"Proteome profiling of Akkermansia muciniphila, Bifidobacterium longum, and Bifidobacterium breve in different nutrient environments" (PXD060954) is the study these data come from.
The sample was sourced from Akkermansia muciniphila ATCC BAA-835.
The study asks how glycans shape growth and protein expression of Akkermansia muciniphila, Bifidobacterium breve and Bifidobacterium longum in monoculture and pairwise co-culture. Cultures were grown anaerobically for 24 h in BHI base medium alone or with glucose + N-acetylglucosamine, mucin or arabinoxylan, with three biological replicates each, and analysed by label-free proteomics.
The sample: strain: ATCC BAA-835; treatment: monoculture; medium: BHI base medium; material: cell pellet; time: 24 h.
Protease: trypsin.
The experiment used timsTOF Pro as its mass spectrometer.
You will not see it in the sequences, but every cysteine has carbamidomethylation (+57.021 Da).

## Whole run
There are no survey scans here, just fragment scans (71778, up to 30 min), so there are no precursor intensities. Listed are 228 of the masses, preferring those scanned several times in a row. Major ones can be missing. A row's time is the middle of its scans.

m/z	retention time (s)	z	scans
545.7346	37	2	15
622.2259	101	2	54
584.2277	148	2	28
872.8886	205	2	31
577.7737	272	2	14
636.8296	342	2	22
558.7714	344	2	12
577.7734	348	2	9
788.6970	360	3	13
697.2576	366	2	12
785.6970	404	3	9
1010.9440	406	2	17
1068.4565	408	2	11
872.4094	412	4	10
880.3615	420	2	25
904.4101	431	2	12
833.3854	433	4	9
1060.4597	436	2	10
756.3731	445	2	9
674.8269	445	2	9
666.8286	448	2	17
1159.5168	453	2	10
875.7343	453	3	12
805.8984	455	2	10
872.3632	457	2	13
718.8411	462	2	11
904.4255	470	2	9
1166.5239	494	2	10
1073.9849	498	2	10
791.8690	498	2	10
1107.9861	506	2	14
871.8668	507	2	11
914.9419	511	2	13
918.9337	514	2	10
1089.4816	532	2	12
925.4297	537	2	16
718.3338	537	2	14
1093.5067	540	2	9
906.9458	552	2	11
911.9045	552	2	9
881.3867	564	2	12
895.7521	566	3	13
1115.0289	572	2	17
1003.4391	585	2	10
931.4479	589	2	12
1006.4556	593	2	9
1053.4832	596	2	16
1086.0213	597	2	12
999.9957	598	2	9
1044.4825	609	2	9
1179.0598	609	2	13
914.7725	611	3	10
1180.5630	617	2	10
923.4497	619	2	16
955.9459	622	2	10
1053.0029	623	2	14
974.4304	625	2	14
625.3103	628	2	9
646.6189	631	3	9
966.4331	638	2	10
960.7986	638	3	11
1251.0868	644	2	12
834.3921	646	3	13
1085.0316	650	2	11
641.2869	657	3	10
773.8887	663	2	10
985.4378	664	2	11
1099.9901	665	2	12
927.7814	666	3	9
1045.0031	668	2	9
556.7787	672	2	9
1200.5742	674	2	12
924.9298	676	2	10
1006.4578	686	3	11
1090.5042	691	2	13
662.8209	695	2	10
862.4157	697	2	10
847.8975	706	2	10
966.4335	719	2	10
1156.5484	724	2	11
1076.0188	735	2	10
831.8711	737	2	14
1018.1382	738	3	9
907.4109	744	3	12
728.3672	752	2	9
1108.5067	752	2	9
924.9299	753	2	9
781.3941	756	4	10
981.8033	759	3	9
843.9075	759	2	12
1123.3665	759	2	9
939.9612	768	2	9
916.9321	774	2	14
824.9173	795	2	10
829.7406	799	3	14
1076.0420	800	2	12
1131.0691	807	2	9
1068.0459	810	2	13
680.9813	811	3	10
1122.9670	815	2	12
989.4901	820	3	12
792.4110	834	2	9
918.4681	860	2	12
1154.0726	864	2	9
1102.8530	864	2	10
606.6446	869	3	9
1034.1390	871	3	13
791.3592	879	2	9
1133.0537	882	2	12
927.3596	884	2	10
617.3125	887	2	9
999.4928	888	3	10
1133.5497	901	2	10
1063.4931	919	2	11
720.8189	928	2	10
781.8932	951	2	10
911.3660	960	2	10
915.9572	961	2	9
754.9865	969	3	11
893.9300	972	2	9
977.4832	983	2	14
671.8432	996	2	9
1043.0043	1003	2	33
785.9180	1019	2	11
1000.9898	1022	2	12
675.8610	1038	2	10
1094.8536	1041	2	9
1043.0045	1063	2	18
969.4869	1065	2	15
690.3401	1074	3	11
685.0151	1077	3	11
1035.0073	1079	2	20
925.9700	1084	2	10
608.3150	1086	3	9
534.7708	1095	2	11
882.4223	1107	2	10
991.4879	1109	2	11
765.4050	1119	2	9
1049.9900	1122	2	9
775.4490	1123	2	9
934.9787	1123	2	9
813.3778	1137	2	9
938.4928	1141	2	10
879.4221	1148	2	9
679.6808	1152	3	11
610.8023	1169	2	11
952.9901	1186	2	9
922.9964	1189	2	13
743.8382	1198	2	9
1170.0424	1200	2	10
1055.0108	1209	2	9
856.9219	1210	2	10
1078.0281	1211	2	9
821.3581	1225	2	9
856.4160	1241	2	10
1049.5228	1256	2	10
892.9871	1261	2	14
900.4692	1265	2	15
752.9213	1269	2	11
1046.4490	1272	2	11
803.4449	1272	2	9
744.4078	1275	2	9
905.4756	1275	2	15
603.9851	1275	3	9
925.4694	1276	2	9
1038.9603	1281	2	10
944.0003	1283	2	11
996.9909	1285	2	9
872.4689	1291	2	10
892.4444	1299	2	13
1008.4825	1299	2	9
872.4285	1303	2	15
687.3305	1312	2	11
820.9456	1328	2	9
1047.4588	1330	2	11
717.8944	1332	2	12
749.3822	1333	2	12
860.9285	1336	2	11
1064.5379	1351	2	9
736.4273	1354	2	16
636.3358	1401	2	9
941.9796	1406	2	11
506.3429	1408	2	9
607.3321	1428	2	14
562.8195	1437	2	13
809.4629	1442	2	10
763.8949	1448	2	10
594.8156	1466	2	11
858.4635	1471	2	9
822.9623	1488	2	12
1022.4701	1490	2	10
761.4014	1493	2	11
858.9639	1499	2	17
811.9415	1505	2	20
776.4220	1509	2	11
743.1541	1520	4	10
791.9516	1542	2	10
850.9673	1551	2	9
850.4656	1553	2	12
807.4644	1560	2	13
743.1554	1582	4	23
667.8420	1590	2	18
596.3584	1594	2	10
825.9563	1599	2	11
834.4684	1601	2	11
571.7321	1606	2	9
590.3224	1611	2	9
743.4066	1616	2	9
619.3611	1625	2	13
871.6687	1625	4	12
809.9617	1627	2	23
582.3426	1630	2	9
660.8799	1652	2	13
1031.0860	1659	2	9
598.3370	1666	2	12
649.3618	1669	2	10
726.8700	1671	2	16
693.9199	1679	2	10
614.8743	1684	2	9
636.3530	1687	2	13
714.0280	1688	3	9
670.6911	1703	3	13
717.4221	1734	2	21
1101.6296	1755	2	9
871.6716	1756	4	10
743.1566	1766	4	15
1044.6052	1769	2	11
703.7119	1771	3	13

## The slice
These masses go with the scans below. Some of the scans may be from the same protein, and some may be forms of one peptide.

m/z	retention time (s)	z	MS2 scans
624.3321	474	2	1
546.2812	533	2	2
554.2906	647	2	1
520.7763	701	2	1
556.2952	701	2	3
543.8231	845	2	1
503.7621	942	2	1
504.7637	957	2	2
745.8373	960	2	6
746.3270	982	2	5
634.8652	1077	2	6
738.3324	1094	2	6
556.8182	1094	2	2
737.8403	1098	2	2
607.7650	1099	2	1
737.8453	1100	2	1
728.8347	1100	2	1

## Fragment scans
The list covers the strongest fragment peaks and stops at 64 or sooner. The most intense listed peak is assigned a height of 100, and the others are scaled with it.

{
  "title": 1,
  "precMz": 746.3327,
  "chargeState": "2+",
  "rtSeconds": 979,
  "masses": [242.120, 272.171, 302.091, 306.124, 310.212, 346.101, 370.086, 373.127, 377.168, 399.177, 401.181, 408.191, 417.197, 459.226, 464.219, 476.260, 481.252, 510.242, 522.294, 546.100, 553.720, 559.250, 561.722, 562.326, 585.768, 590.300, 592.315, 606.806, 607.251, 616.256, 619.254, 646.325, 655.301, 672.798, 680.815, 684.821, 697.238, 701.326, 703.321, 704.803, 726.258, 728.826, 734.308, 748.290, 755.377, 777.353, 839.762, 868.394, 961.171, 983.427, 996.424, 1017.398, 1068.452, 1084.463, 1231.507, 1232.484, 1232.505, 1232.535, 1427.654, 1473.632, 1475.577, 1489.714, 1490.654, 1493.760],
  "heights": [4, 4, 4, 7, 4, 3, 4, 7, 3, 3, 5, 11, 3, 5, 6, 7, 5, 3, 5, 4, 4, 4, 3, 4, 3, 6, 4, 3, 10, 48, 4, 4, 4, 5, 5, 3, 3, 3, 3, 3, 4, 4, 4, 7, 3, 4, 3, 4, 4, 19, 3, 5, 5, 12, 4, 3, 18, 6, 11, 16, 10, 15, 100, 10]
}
Putative peptide: FIM(+15.99)TN(+0.98)DYNFGPR
How sure: confident
Assignments:
y10^2+ 616.256
y8 983.427
y9 1084.463
b3 408.191
b5-NH3 607.251
y4 476.260
y5 590.300
y4-NH3 459.226
y11^2+ 672.798
y7 868.394
y2 272.171
y10 1231.507

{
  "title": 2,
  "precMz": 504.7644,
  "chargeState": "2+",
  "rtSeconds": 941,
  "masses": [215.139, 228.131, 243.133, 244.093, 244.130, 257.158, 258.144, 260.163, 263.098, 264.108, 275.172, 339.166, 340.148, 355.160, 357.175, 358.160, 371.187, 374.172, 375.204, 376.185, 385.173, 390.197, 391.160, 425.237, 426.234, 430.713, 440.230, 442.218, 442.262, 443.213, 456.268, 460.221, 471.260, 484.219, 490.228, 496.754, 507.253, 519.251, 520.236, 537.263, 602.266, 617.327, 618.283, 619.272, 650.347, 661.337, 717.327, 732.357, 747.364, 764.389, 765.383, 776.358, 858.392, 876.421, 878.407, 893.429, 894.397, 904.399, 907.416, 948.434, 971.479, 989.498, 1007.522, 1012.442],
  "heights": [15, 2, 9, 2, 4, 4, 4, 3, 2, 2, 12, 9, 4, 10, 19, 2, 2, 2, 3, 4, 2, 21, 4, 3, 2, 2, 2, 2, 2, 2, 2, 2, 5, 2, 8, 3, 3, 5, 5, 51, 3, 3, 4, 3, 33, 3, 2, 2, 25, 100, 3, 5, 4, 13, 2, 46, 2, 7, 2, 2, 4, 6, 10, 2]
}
Putative peptide: LENLFDQK selected as M+2
How sure: confident
Assignments:
y6 764.389
y4 537.263
y7 893.429
y5 650.347
y6-NH3 747.364
y3 390.197
b3 357.175
a2 215.139
y2 275.172
b3-H2O 339.166
b2 243.133
internal NLFD 490.228
y4-H2O 519.251
y4-NH3 520.236
y2-NH3 258.144
y2-H2O 257.158
internal LFD 376.185
internal FDQ 391.160
b3-NH3 340.148
internal NLF 375.204
b5 617.327
b6 732.357
internal NL 228.131
internal EN 244.093

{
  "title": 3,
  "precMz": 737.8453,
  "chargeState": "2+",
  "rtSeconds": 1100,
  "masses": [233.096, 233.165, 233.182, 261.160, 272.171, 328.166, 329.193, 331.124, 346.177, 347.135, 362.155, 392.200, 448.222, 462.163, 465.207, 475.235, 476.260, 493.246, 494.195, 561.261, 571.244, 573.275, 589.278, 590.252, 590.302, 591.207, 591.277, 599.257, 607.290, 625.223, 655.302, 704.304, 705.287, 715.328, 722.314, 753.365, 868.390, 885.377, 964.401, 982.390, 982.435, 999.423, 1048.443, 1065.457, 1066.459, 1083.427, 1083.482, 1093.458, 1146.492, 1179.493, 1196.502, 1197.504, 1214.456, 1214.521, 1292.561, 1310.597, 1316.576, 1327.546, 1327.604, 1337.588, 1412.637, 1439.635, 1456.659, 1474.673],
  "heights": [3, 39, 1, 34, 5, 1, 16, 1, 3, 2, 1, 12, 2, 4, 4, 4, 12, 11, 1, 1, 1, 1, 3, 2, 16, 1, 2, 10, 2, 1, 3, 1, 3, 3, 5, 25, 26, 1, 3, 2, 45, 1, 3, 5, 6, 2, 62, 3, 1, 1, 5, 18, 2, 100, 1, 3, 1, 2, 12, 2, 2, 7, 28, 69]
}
Against scan 1, this peptide measures about 16.97 Da lighter. Shared peaks include scan 1's y2, y4, y5 and y7. Shifted by that mass: that scan's y10 to 1214.521.
Putative peptide: FIMTNDYNFGPR
How sure: fairly confident
Assignments:
y10 1214.521
precursor 1474.673
y9 1083.482
y8 982.435
a2 233.165
b2 261.160
y7 868.390
y6 753.365
y10-NH3 1197.504
y5 590.302
y3 329.193
y4 476.260
y11 1327.604
b3 392.200
b4 493.246
y10-NH3^2+ 599.257
y9-NH3 1066.459
y10-H2O 1196.502
b6 722.314
y2 272.171
internal MTND 462.163
b4-H2O 475.235
b5-H2O 589.278
b6-NH3 705.287
internal MT 233.096
y11-H2O^2+ 655.302
internal IMT 346.177
b5 607.290
b8-NH3 982.390
internal MTN 347.135
b9 1146.492
b6-H2O 704.304
internal TND 331.124
b8 999.423
internal IMT-H2O 328.166
b7 885.377
y5-NH3 573.275

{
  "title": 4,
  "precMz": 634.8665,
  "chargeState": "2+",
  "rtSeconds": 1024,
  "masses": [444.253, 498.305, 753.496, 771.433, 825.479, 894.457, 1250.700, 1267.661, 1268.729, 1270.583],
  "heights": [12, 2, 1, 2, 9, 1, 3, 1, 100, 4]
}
Putative peptide: RLLDIVDPTAR
How sure: tentative
Assignments:
precursor 1268.729
y4 444.253
b7 825.479
y7 771.433
b4 498.305

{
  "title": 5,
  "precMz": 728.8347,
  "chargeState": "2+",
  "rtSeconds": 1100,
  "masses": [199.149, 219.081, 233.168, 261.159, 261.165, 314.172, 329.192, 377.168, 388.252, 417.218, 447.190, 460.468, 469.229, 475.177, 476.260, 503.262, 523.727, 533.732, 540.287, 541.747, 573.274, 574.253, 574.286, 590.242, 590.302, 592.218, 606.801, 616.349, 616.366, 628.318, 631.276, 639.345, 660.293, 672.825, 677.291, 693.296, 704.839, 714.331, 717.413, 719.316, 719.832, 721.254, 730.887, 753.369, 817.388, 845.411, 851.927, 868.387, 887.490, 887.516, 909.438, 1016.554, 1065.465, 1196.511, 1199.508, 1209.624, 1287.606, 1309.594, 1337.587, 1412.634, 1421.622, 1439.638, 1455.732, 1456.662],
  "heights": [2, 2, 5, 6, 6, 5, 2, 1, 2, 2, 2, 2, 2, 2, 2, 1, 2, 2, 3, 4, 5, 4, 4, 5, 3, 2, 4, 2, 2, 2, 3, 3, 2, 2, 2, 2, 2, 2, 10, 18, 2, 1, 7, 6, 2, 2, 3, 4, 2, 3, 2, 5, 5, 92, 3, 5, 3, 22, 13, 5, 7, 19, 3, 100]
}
Relative to scan 3, the neutral mass is about 18.02 Da lighter. Shared peaks include scan 3's b2, y3, y4, y5, y6 and y7. Moved by the same mass: scan 3's y9 to 1065.465, y10 to 1196.511, y11 to 1309.594.
Putative peptide: FIMT(-18.01)NDYNFGPR
How sure: fairly confident
Assignments:
precursor 1456.662
y10 1196.511
y11 1309.594
b2 261.159
y6 753.369
y5-NH3 573.274
y10-NH3^2+ 590.242
y9 1065.465
y7 868.387
y5 590.302
y4 476.260
precursor-H2O^2+ 719.832
y3 329.192

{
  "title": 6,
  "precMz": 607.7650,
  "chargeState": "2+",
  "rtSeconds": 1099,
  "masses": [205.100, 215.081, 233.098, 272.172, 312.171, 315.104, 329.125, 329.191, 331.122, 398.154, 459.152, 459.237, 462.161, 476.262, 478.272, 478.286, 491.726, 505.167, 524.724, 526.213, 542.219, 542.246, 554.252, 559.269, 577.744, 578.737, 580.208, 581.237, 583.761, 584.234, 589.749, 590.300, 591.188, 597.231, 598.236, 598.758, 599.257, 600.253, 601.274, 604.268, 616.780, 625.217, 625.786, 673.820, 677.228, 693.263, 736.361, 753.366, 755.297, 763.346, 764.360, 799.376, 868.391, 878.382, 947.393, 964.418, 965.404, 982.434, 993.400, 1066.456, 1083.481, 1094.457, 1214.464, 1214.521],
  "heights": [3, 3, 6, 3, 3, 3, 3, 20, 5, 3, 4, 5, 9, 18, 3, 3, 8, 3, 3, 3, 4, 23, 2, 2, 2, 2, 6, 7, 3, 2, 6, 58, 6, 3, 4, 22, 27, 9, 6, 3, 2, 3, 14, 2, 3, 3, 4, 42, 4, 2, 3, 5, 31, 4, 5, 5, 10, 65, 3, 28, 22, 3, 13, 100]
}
Relative to scan 3, the neutral mass is about 260.16 Da lighter. Recurring here: that scan's y2, y3, y4, y5, y6, y7, y8 and y9. Shifted by that mass: scan 3's b6 to 462.161 (b4 here), b7 to 625.217 (b5 here).
Putative peptide: MTNDYNFGPR
How sure: confident
Assignments:
precursor 1214.521
y8 982.434
y5 590.300
y6 753.366
y7 868.391
y9-NH3 1066.456
precursor-NH3^2+ 599.257
y9^2+ 542.246
y9 1083.481
precursor-H2O^2+ 598.758
y3 329.191
y4 476.262
y8-NH3 965.404
b4 462.161
y8^2+ 491.726
b2 233.098
y4-NH3 459.237
y8-H2O 964.418
internal TND 331.122
b3-H2O 329.125
b5 625.217
y2 272.172
y3-NH3 312.171
b2-H2O 215.081
a2 205.100
a5 597.231

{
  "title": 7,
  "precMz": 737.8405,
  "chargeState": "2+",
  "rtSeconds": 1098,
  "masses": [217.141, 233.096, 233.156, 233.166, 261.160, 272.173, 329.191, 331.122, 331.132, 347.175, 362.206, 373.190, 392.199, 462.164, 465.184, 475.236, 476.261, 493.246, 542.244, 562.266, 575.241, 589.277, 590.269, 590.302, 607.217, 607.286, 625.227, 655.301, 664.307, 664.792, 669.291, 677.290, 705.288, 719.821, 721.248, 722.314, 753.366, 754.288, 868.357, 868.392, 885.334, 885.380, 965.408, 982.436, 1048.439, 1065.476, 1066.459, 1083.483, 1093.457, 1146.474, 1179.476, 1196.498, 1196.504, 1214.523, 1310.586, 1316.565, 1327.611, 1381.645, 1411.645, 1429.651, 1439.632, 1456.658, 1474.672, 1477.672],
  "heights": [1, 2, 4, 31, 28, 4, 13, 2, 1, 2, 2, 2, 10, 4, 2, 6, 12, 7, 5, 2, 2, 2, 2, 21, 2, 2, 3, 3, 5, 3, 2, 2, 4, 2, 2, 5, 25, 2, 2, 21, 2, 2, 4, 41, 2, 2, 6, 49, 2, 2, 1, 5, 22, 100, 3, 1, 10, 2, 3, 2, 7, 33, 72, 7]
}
The same precursor as scan 3 and at about the same time. The peaks in common include that scan's y4, y5, y6, y7, y8, y9, y10 and y11.
Putative peptide: FIMTNDYNFGPR
How sure: confident
Assignments:
y10 1214.523
precursor 1474.672
y9 1083.483
y8 982.436
a2 233.166
b2 261.160
y6 753.366
y10-H2O 1196.504
y7 868.392
y5 590.302
y3 329.191
y4 476.261
y11 1327.611
b3 392.199
b4 493.246
y9-NH3 1066.459
b4-H2O 475.236
y11^2+ 664.307
y9^2+ 542.244
b6 722.314
b6-NH3 705.288
y2 272.173
internal MTND 462.164
y8-NH3 965.408
y11-NH3 1310.586
y11-H2O^2+ 655.301
internal MT 233.096
internal TND 331.122
b5-NH3 590.269
b7 885.380
b7-NH3 868.357
y9-H2O 1065.476
b5-H2O 589.277
b5 607.286

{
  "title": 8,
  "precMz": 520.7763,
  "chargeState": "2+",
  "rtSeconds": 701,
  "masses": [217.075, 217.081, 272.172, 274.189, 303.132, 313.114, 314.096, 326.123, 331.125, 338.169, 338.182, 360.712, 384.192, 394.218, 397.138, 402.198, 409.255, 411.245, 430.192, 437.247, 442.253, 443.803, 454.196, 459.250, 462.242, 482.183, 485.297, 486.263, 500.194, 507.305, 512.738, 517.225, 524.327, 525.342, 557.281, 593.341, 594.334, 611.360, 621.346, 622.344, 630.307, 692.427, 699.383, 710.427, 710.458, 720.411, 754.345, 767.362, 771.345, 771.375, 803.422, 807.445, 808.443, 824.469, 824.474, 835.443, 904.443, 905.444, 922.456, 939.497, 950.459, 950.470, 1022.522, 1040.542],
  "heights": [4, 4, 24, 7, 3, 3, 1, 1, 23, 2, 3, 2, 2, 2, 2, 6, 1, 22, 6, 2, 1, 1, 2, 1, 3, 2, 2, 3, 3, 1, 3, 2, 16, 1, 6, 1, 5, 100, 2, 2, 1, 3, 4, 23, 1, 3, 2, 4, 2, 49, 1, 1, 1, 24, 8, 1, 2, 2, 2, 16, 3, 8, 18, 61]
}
Putative peptide: TDNVSLHVR
How sure: confident
Assignments:
y5 611.360
precursor 1040.542
b3 331.125
y6 710.427
y3 411.245
y8 939.497
y4 524.327
y7 824.474
y2 274.189
a4 402.198
b4 430.192
y5-NH3 594.334
b7 767.362
b2 217.081
a3 303.132
b3-H2O 313.114
internal SLH 338.182
b5-NH3 500.194
internal VSLH 437.247
b5 517.225
y3-NH3 394.218
y4-NH3 507.305
b6 630.307
b3-NH3 314.096
y7-NH3 13C 808.443
y7-NH3 807.445

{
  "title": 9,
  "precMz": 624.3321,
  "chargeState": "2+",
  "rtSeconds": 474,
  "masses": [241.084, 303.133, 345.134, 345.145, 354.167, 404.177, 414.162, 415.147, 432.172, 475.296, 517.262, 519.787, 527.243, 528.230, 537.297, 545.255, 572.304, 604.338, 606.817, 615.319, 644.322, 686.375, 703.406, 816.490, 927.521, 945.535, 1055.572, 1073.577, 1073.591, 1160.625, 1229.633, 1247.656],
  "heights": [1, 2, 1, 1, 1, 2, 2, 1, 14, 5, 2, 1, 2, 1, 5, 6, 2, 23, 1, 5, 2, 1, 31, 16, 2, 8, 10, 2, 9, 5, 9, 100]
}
Putative peptide: SSQEIVETAKR
How sure: confident
Assignments:
precursor 1247.656
y6 703.406
y5 604.338
y7 816.490
b4 432.172
y9-H2O 1055.572
y9 1073.591
y8 945.535
b5 545.255
y4 475.296
y10 1160.625
precursor-H2O^2+ 615.319
y9^2+ 537.297
b3 303.133
a5 517.262
y8-H2O 927.521
b5-H2O 527.243
b6 644.322
b4-H2O 414.162
a4 404.177
y10-NH3^2+ 572.304
b4-NH3 415.147
y6-NH3 686.375
b5-NH3 528.230

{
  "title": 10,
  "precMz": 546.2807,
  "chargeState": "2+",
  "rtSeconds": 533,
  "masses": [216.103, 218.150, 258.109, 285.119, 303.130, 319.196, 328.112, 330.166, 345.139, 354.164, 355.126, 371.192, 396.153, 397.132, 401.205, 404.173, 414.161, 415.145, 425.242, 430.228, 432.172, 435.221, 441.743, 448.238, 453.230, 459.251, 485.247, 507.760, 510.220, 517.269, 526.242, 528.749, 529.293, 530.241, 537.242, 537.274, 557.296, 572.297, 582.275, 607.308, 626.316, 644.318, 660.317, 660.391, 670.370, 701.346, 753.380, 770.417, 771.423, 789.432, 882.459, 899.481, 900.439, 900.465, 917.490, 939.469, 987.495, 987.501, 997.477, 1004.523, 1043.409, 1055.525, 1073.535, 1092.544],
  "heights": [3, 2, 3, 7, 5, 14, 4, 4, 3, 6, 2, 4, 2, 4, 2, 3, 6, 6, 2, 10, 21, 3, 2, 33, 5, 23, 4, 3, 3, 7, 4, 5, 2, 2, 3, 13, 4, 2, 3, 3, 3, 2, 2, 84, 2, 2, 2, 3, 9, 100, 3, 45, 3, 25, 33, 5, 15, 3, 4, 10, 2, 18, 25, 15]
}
Against scan 9, the neutral mass is about 156.10 Da lighter. Recurring here: scan 9's b3, b4 and b6. Shifted by that mass: that scan's y4 to 319.196 (y3 here), y5 to 448.238 (y4 here), y7 to 660.391 (y6 here), y8 to 789.432 (y7 here), y9 to 917.490 (y8 here).
Putative peptide: SSQEIVETAK
How sure: confident
Assignments:
y7 789.432
y6 660.391
y8-H2O 899.481
y8 917.490
y4 448.238
y8-NH3 900.465
y8^2+ 459.251
b4 432.172
y3 319.196
precursor-H2O^2+ 537.274
y4-H2O 430.228
y9 1004.523
y7-H2O 771.423
b3-H2O 285.119
b4-H2O 414.161
b4-NH3 415.145
b3 303.130
internal VET 330.166
internal QEI 371.192
internal QE 258.109
internal SQE 345.139
y9-NH3 987.501
a4 404.173
b6-H2O 626.316
b6 644.318
internal VETA 401.205
y2 218.150
y5-H2O 529.293

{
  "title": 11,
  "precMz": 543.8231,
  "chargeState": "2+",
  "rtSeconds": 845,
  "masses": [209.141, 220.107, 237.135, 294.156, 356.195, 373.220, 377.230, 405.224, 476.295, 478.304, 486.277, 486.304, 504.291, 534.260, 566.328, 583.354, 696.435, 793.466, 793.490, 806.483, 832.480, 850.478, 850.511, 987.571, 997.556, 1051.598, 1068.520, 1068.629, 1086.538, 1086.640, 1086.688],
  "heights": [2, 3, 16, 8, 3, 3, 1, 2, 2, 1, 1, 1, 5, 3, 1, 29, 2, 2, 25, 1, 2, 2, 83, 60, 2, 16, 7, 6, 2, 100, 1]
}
Putative peptide: VHGPIPLPTR
How sure: confident
Assignments:
precursor 1086.640
y8 850.511
y9 987.571
y5 583.354
y7 793.490
b2 237.135
b3 294.156
b5 504.291
y3-NH3 356.195
y3 373.220
y6 696.435
internal HGPI 405.224
a5 476.295
b8-H2O 793.466
a2 209.141
b5-H2O 486.277
y5-NH3 566.328
y4 486.304

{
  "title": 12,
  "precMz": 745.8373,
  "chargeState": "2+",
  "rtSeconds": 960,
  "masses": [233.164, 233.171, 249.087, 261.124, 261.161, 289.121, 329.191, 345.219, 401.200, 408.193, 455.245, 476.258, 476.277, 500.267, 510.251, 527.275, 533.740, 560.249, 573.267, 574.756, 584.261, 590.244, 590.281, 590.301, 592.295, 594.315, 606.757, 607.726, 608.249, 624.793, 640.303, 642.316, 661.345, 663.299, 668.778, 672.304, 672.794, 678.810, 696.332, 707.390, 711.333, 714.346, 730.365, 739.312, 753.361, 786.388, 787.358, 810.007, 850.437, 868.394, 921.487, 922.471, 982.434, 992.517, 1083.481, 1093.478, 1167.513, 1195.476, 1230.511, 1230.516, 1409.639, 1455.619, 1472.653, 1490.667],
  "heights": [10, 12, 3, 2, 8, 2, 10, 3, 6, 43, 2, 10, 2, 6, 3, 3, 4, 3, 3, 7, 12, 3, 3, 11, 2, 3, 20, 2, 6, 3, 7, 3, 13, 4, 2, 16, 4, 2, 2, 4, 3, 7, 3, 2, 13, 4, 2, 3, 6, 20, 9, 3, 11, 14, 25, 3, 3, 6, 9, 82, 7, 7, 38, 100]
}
Compared with scan 1, the neutral mass is about 0.99 Da lighter. The peaks in common include that scan's b3, y4, y5 and y7. Shifted by that mass, divided by the ion's charge: that scan's y8 to 982.434, y9 to 1083.481, y10 to 1230.516, y11^2+ to 672.304.
Putative peptide: FIM(+15.99)TNDYNFGPR
How sure: confident
Assignments:
precursor 1490.667
y10 1230.516
b3 408.193
y9 1083.481
y7 868.394
y10-H2O^2+ 606.757
y11^2+ 672.304
y6 753.361
y8 982.434
y5 590.301
y3 329.191
a2 233.164
y4 476.258
b2 261.161
y11-CH4SO^2+ 640.303
y11-H2O^2+ 663.299
internal M(+15.99)T 249.087
internal IM(+15.99) 261.124
Apparently also in the isolation window: SAIEVAAGSPTYLGR (2+, m/z 746.39): b4 401.200, b5 500.267, y8 850.437, y10 992.517

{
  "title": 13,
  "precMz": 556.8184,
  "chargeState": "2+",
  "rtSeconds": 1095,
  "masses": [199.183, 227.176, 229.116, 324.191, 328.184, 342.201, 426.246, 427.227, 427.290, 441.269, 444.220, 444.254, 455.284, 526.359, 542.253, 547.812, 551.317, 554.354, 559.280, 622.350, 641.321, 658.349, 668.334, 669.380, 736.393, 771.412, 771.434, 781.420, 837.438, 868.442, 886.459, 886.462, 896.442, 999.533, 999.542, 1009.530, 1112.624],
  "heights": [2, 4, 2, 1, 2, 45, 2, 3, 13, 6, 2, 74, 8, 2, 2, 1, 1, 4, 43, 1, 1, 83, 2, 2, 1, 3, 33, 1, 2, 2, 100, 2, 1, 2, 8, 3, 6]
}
Putative peptide: LLDIVDPTAR
How sure: confident
Assignments:
y6 658.349
y4 444.254
b3 342.201
y5 559.280
y7 771.434
a4 427.290
y9 999.542
b4 455.284
internal LDIV 441.269
precursor 1112.624
b2 227.176
b5 554.354
y4-NH3 427.227
y5-NH3 542.253
b6 669.380
a5 526.359
y4-H2O 426.246
y8 886.462
y8-H2O 868.442
internal DIV 328.184
a2 199.183
internal LD 229.116
precursor-H2O^2+ 547.812
b3-H2O 324.191
y6-NH3 641.321

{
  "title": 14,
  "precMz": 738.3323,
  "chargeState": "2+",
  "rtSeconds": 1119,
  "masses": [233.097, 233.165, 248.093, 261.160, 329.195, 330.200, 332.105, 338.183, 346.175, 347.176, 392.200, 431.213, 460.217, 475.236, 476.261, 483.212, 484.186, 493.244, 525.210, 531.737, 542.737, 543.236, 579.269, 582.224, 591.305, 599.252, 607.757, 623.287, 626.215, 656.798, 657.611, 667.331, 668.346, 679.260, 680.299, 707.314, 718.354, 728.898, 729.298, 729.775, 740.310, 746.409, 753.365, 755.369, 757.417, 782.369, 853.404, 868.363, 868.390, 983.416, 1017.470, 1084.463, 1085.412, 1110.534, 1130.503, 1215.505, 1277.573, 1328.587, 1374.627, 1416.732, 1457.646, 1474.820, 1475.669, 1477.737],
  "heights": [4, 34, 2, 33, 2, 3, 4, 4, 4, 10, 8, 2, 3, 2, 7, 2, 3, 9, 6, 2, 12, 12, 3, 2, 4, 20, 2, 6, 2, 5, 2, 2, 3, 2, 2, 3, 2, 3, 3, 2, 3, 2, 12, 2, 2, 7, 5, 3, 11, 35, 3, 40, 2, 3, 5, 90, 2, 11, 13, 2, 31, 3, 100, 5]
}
Against scan 3, this peptide measures about 0.97 Da heavier. Recurring here: that scan's b2, b3, b4, y3, y4, y6 and y7. Moved by the same mass: that scan's y8 to 983.416, y9 to 1084.463, y10 to 1215.505, y11 to 1328.587.
Putative peptide: FIMTN(+0.98)DYNFGPR
How sure: confident
Assignments:
y10 1215.505
y9 1084.463
y8 983.416
a2 233.165
b2 261.160
y10-H2O^2+ 599.252
y9^2+ 13C 543.236
y6 753.365
y9^2+ 542.737
y11 1328.587
y7 868.390
b4 493.244
b3 392.200
y4 476.261
internal TN(+0.98)D 332.105
internal IMT 346.175
b4-H2O 475.236
y3 329.195
y8-H2O^2+ 483.212

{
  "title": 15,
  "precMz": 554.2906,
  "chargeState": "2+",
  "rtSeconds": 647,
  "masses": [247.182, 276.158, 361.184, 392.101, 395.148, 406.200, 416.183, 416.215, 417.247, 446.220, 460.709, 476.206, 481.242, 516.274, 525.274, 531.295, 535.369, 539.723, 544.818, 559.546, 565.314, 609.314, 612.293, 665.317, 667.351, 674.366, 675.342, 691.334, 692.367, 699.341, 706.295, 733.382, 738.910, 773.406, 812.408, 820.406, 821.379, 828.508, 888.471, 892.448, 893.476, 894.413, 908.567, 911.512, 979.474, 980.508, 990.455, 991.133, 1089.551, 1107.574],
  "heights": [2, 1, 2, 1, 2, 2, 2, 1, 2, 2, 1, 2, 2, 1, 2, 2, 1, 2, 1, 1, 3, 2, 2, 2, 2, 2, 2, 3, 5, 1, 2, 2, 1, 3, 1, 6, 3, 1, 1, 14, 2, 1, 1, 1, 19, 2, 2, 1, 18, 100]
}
Putative peptide: KSAEQFEIR
How sure: confident
Assignments:
precursor 1107.574
y8 979.474
y7 892.448
y5 692.367
b6 691.334
y3 417.247
y5-H2O 674.366
y8-H2O^2+ 481.242
y5-NH3 675.342
b4 416.215

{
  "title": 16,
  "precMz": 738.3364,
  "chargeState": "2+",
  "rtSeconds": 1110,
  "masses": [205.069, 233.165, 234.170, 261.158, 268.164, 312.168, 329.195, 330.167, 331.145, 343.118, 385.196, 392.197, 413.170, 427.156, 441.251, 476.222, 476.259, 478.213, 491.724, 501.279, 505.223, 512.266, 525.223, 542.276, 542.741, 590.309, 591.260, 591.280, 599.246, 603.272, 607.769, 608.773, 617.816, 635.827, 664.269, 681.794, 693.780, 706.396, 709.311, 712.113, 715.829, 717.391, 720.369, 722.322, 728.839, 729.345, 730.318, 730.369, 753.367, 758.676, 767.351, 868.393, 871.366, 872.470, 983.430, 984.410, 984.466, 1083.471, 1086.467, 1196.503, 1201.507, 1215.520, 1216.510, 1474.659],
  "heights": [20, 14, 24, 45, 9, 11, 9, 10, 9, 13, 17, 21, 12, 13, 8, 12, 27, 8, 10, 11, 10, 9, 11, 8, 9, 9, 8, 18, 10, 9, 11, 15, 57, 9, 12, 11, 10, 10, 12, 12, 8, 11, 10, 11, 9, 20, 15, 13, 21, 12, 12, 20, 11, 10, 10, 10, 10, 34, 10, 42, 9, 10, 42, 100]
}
Putative peptide: FIMTNDYNFGPR selected as M+1
How sure: tentative
Other candidates: FIMTN(+0.98)DYNFGPR (tentative)
Assignments under the best match:
b2 261.158
y10-H2O 1196.503
y9 1083.471
y4 476.259
b3 392.197
y6 753.367
precursor-H2O^2+ 13C 729.345
y7 868.393
a2 233.165
b6 722.322
y3-NH3 312.168
y10^2+ 607.769
y8^2+ 491.724
y10-NH3^2+ 599.246
y5 590.309
y3 329.195
precursor-H2O^2+ 728.839

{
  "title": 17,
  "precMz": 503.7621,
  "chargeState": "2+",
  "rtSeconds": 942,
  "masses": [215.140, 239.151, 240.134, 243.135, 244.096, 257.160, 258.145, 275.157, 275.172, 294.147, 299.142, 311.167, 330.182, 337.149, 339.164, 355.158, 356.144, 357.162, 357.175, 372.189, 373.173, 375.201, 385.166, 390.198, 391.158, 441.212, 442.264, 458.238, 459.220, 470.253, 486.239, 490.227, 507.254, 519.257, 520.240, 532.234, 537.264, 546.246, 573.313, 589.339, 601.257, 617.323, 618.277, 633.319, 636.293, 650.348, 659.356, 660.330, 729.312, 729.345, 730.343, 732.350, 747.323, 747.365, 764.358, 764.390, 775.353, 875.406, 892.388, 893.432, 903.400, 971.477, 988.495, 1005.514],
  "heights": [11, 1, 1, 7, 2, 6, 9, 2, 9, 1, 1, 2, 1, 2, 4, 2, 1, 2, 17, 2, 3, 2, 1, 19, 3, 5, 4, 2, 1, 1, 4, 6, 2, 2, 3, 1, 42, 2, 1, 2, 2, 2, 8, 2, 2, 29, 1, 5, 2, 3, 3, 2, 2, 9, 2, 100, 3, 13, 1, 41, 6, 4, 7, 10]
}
Putative peptide: LENLFDQK
How sure: confident
Assignments:
y6 764.390
y4 537.264
y7 893.432
y5 650.348
y3 390.198
b3 357.175
y7-H2O 875.406
a2 215.140
y6-NH3 747.365
y2-NH3 258.145
y2 275.172
b2 243.135
y2-H2O 257.160
internal NLFD 490.227
a4 442.264
b3-H2O 339.164
y3-NH3 373.173
y4-NH3 520.240
internal FDQ 391.158
b5 617.323
y4-H2O 519.257
y3-H2O 372.189
internal NLF 375.201
y5-NH3 633.319
b6 732.350
b4 470.253

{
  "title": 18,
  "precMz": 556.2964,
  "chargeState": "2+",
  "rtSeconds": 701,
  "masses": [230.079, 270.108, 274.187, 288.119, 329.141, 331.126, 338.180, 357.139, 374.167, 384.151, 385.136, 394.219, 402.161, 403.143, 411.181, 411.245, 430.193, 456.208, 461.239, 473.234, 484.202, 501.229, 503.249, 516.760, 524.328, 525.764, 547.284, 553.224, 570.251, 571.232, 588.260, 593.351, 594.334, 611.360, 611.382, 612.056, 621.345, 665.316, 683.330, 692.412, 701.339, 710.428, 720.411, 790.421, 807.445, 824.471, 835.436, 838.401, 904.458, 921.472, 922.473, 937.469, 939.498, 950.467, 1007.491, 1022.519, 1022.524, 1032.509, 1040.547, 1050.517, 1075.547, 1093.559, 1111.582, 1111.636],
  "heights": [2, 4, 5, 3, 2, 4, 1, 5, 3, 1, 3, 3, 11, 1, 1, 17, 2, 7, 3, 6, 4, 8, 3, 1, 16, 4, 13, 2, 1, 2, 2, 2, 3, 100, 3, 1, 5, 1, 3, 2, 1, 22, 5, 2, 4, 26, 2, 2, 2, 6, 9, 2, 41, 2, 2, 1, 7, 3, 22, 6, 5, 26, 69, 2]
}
Relative to scan 8, the neutral mass is about 71.04 Da heavier. Shared peaks include that scan's y2, y3, y4, y5, y6, y7 and y8. Shifted by that mass: that scan's b2 to 288.119 (b3 here), b3 to 402.161 (b4 here), b4 to 501.229 (b5 here), b5 to 588.260 (b6 here), b6 to 701.339 (b7 here).
Putative peptide: ATDNVSLHVR
How sure: confident
Assignments:
y5 611.360
precursor 1111.582
y8 939.498
y7 824.471
y6 710.428
y9 1040.547
y3 411.245
y4 524.328
precursor-H2O^2+ 547.284
b4 402.161
y8-NH3 922.473
b5 501.229
a5 473.234
y2 274.187
internal TDN 331.126
b3-H2O 270.108
y7-NH3 807.445
b5-NH3 484.202
b4-NH3 385.136
y5-NH3 594.334
b3 288.119
a4 374.167
y3-NH3 394.219
b7-H2O 683.330
b8 838.401
y6-H2O 692.412
internal TDNV 430.193
b6-NH3 571.232
y5-H2O 593.351
b6 588.260
b9 937.469
b4-H2O 384.151
internal SLH 338.180
b7 701.339
b6-H2O 570.251

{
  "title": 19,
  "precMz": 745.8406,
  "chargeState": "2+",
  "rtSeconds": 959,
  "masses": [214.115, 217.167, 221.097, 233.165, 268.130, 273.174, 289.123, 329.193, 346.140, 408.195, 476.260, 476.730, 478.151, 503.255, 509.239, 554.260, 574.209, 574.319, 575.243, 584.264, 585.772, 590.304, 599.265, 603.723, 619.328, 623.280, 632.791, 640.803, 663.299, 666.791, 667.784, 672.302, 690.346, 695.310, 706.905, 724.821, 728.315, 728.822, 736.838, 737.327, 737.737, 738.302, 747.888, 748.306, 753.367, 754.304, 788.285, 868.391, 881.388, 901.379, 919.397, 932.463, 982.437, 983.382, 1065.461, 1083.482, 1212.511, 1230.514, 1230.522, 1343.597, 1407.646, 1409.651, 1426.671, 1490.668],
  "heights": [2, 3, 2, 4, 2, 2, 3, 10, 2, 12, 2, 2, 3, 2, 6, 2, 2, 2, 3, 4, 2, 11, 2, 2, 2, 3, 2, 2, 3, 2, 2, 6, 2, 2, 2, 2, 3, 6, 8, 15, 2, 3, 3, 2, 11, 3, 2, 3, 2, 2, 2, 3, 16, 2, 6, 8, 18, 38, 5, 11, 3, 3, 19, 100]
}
The same precursor as scan 12 and at about the same time. Shared peaks include scan 12's y4, y5, y6, y7, y8, y9, y10 and y11^2+.
Putative peptide: FIM(+15.99)TNDYNFGPR
How sure: confident
Assignments:
precursor 1490.668
y10-H2O 1212.511
y8 982.437
precursor-NH3^2+ 737.327
b3 408.195
y11 1343.597
y6 753.367
y5 590.304
y3 329.193
y9 1083.482
precursor-H2O^2+ 736.838
b4 509.239
y11^2+ 672.302
y9-H2O 1065.461
y10 1230.522
a2 233.165
y7 868.391
b5 623.280
b6 738.302
y11-H2O^2+ 663.299
b7 901.379
y4 476.260

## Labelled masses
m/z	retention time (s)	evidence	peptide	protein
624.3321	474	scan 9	SSQEIVETAKR	rpsJ
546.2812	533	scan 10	SSQEIVETAK	rpsJ
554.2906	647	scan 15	KSAEQFEIR	rpsJ
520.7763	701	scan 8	TDNVSLHVR	TonB-dependent receptor (B2UM58)
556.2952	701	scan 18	ATDNVSLHVR	TonB-dependent receptor (B2UM58)
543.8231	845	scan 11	VHGPIPLPTR	rpsJ
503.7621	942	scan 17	LENLFDQK	TonB-dependent receptor (B2UM58)
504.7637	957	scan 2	LENLFDQK selected as M+2	TonB-dependent receptor (B2UM58)
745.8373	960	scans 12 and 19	FIM(+15.99)TNDYNFGPR	TonB-dependent receptor (B2UM58)
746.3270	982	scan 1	FIM(+15.99)TN(+0.98)DYNFGPR	TonB-dependent receptor (B2UM58)
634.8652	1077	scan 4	RLLDIVDPTAR (uncertain)	rpsJ, if the peptide is right
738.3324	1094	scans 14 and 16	FIMTN(+0.98)DYNFGPR	TonB-dependent receptor (B2UM58)
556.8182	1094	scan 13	LLDIVDPTAR	rpsJ
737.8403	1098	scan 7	FIMTNDYNFGPR	TonB-dependent receptor (B2UM58)
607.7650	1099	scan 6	MTNDYNFGPR	TonB-dependent receptor (B2UM58)
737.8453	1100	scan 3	FIMTNDYNFGPR	TonB-dependent receptor (B2UM58)
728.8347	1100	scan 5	FIMT(-18.01)NDYNFGPR	TonB-dependent receptor (B2UM58)

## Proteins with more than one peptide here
- Scans 1, 2, 3, 5, 6, 7, 8, 12, 14, 16, 17, 18 and 19: 5 peptides of TonB-dependent receptor (Amuc_1684, B2UM58). These scans cover residues 624-653 of its 668 residues.
- Scans 9, 10, 11, 13 and 15: 5 peptides of Small ribosomal subunit protein uS10 (rpsJ, B2UMU1). These scans cover residues 21-31, 36-45, 60-68 and 73-82 of its 102 residues. Scan 4 may belong here too.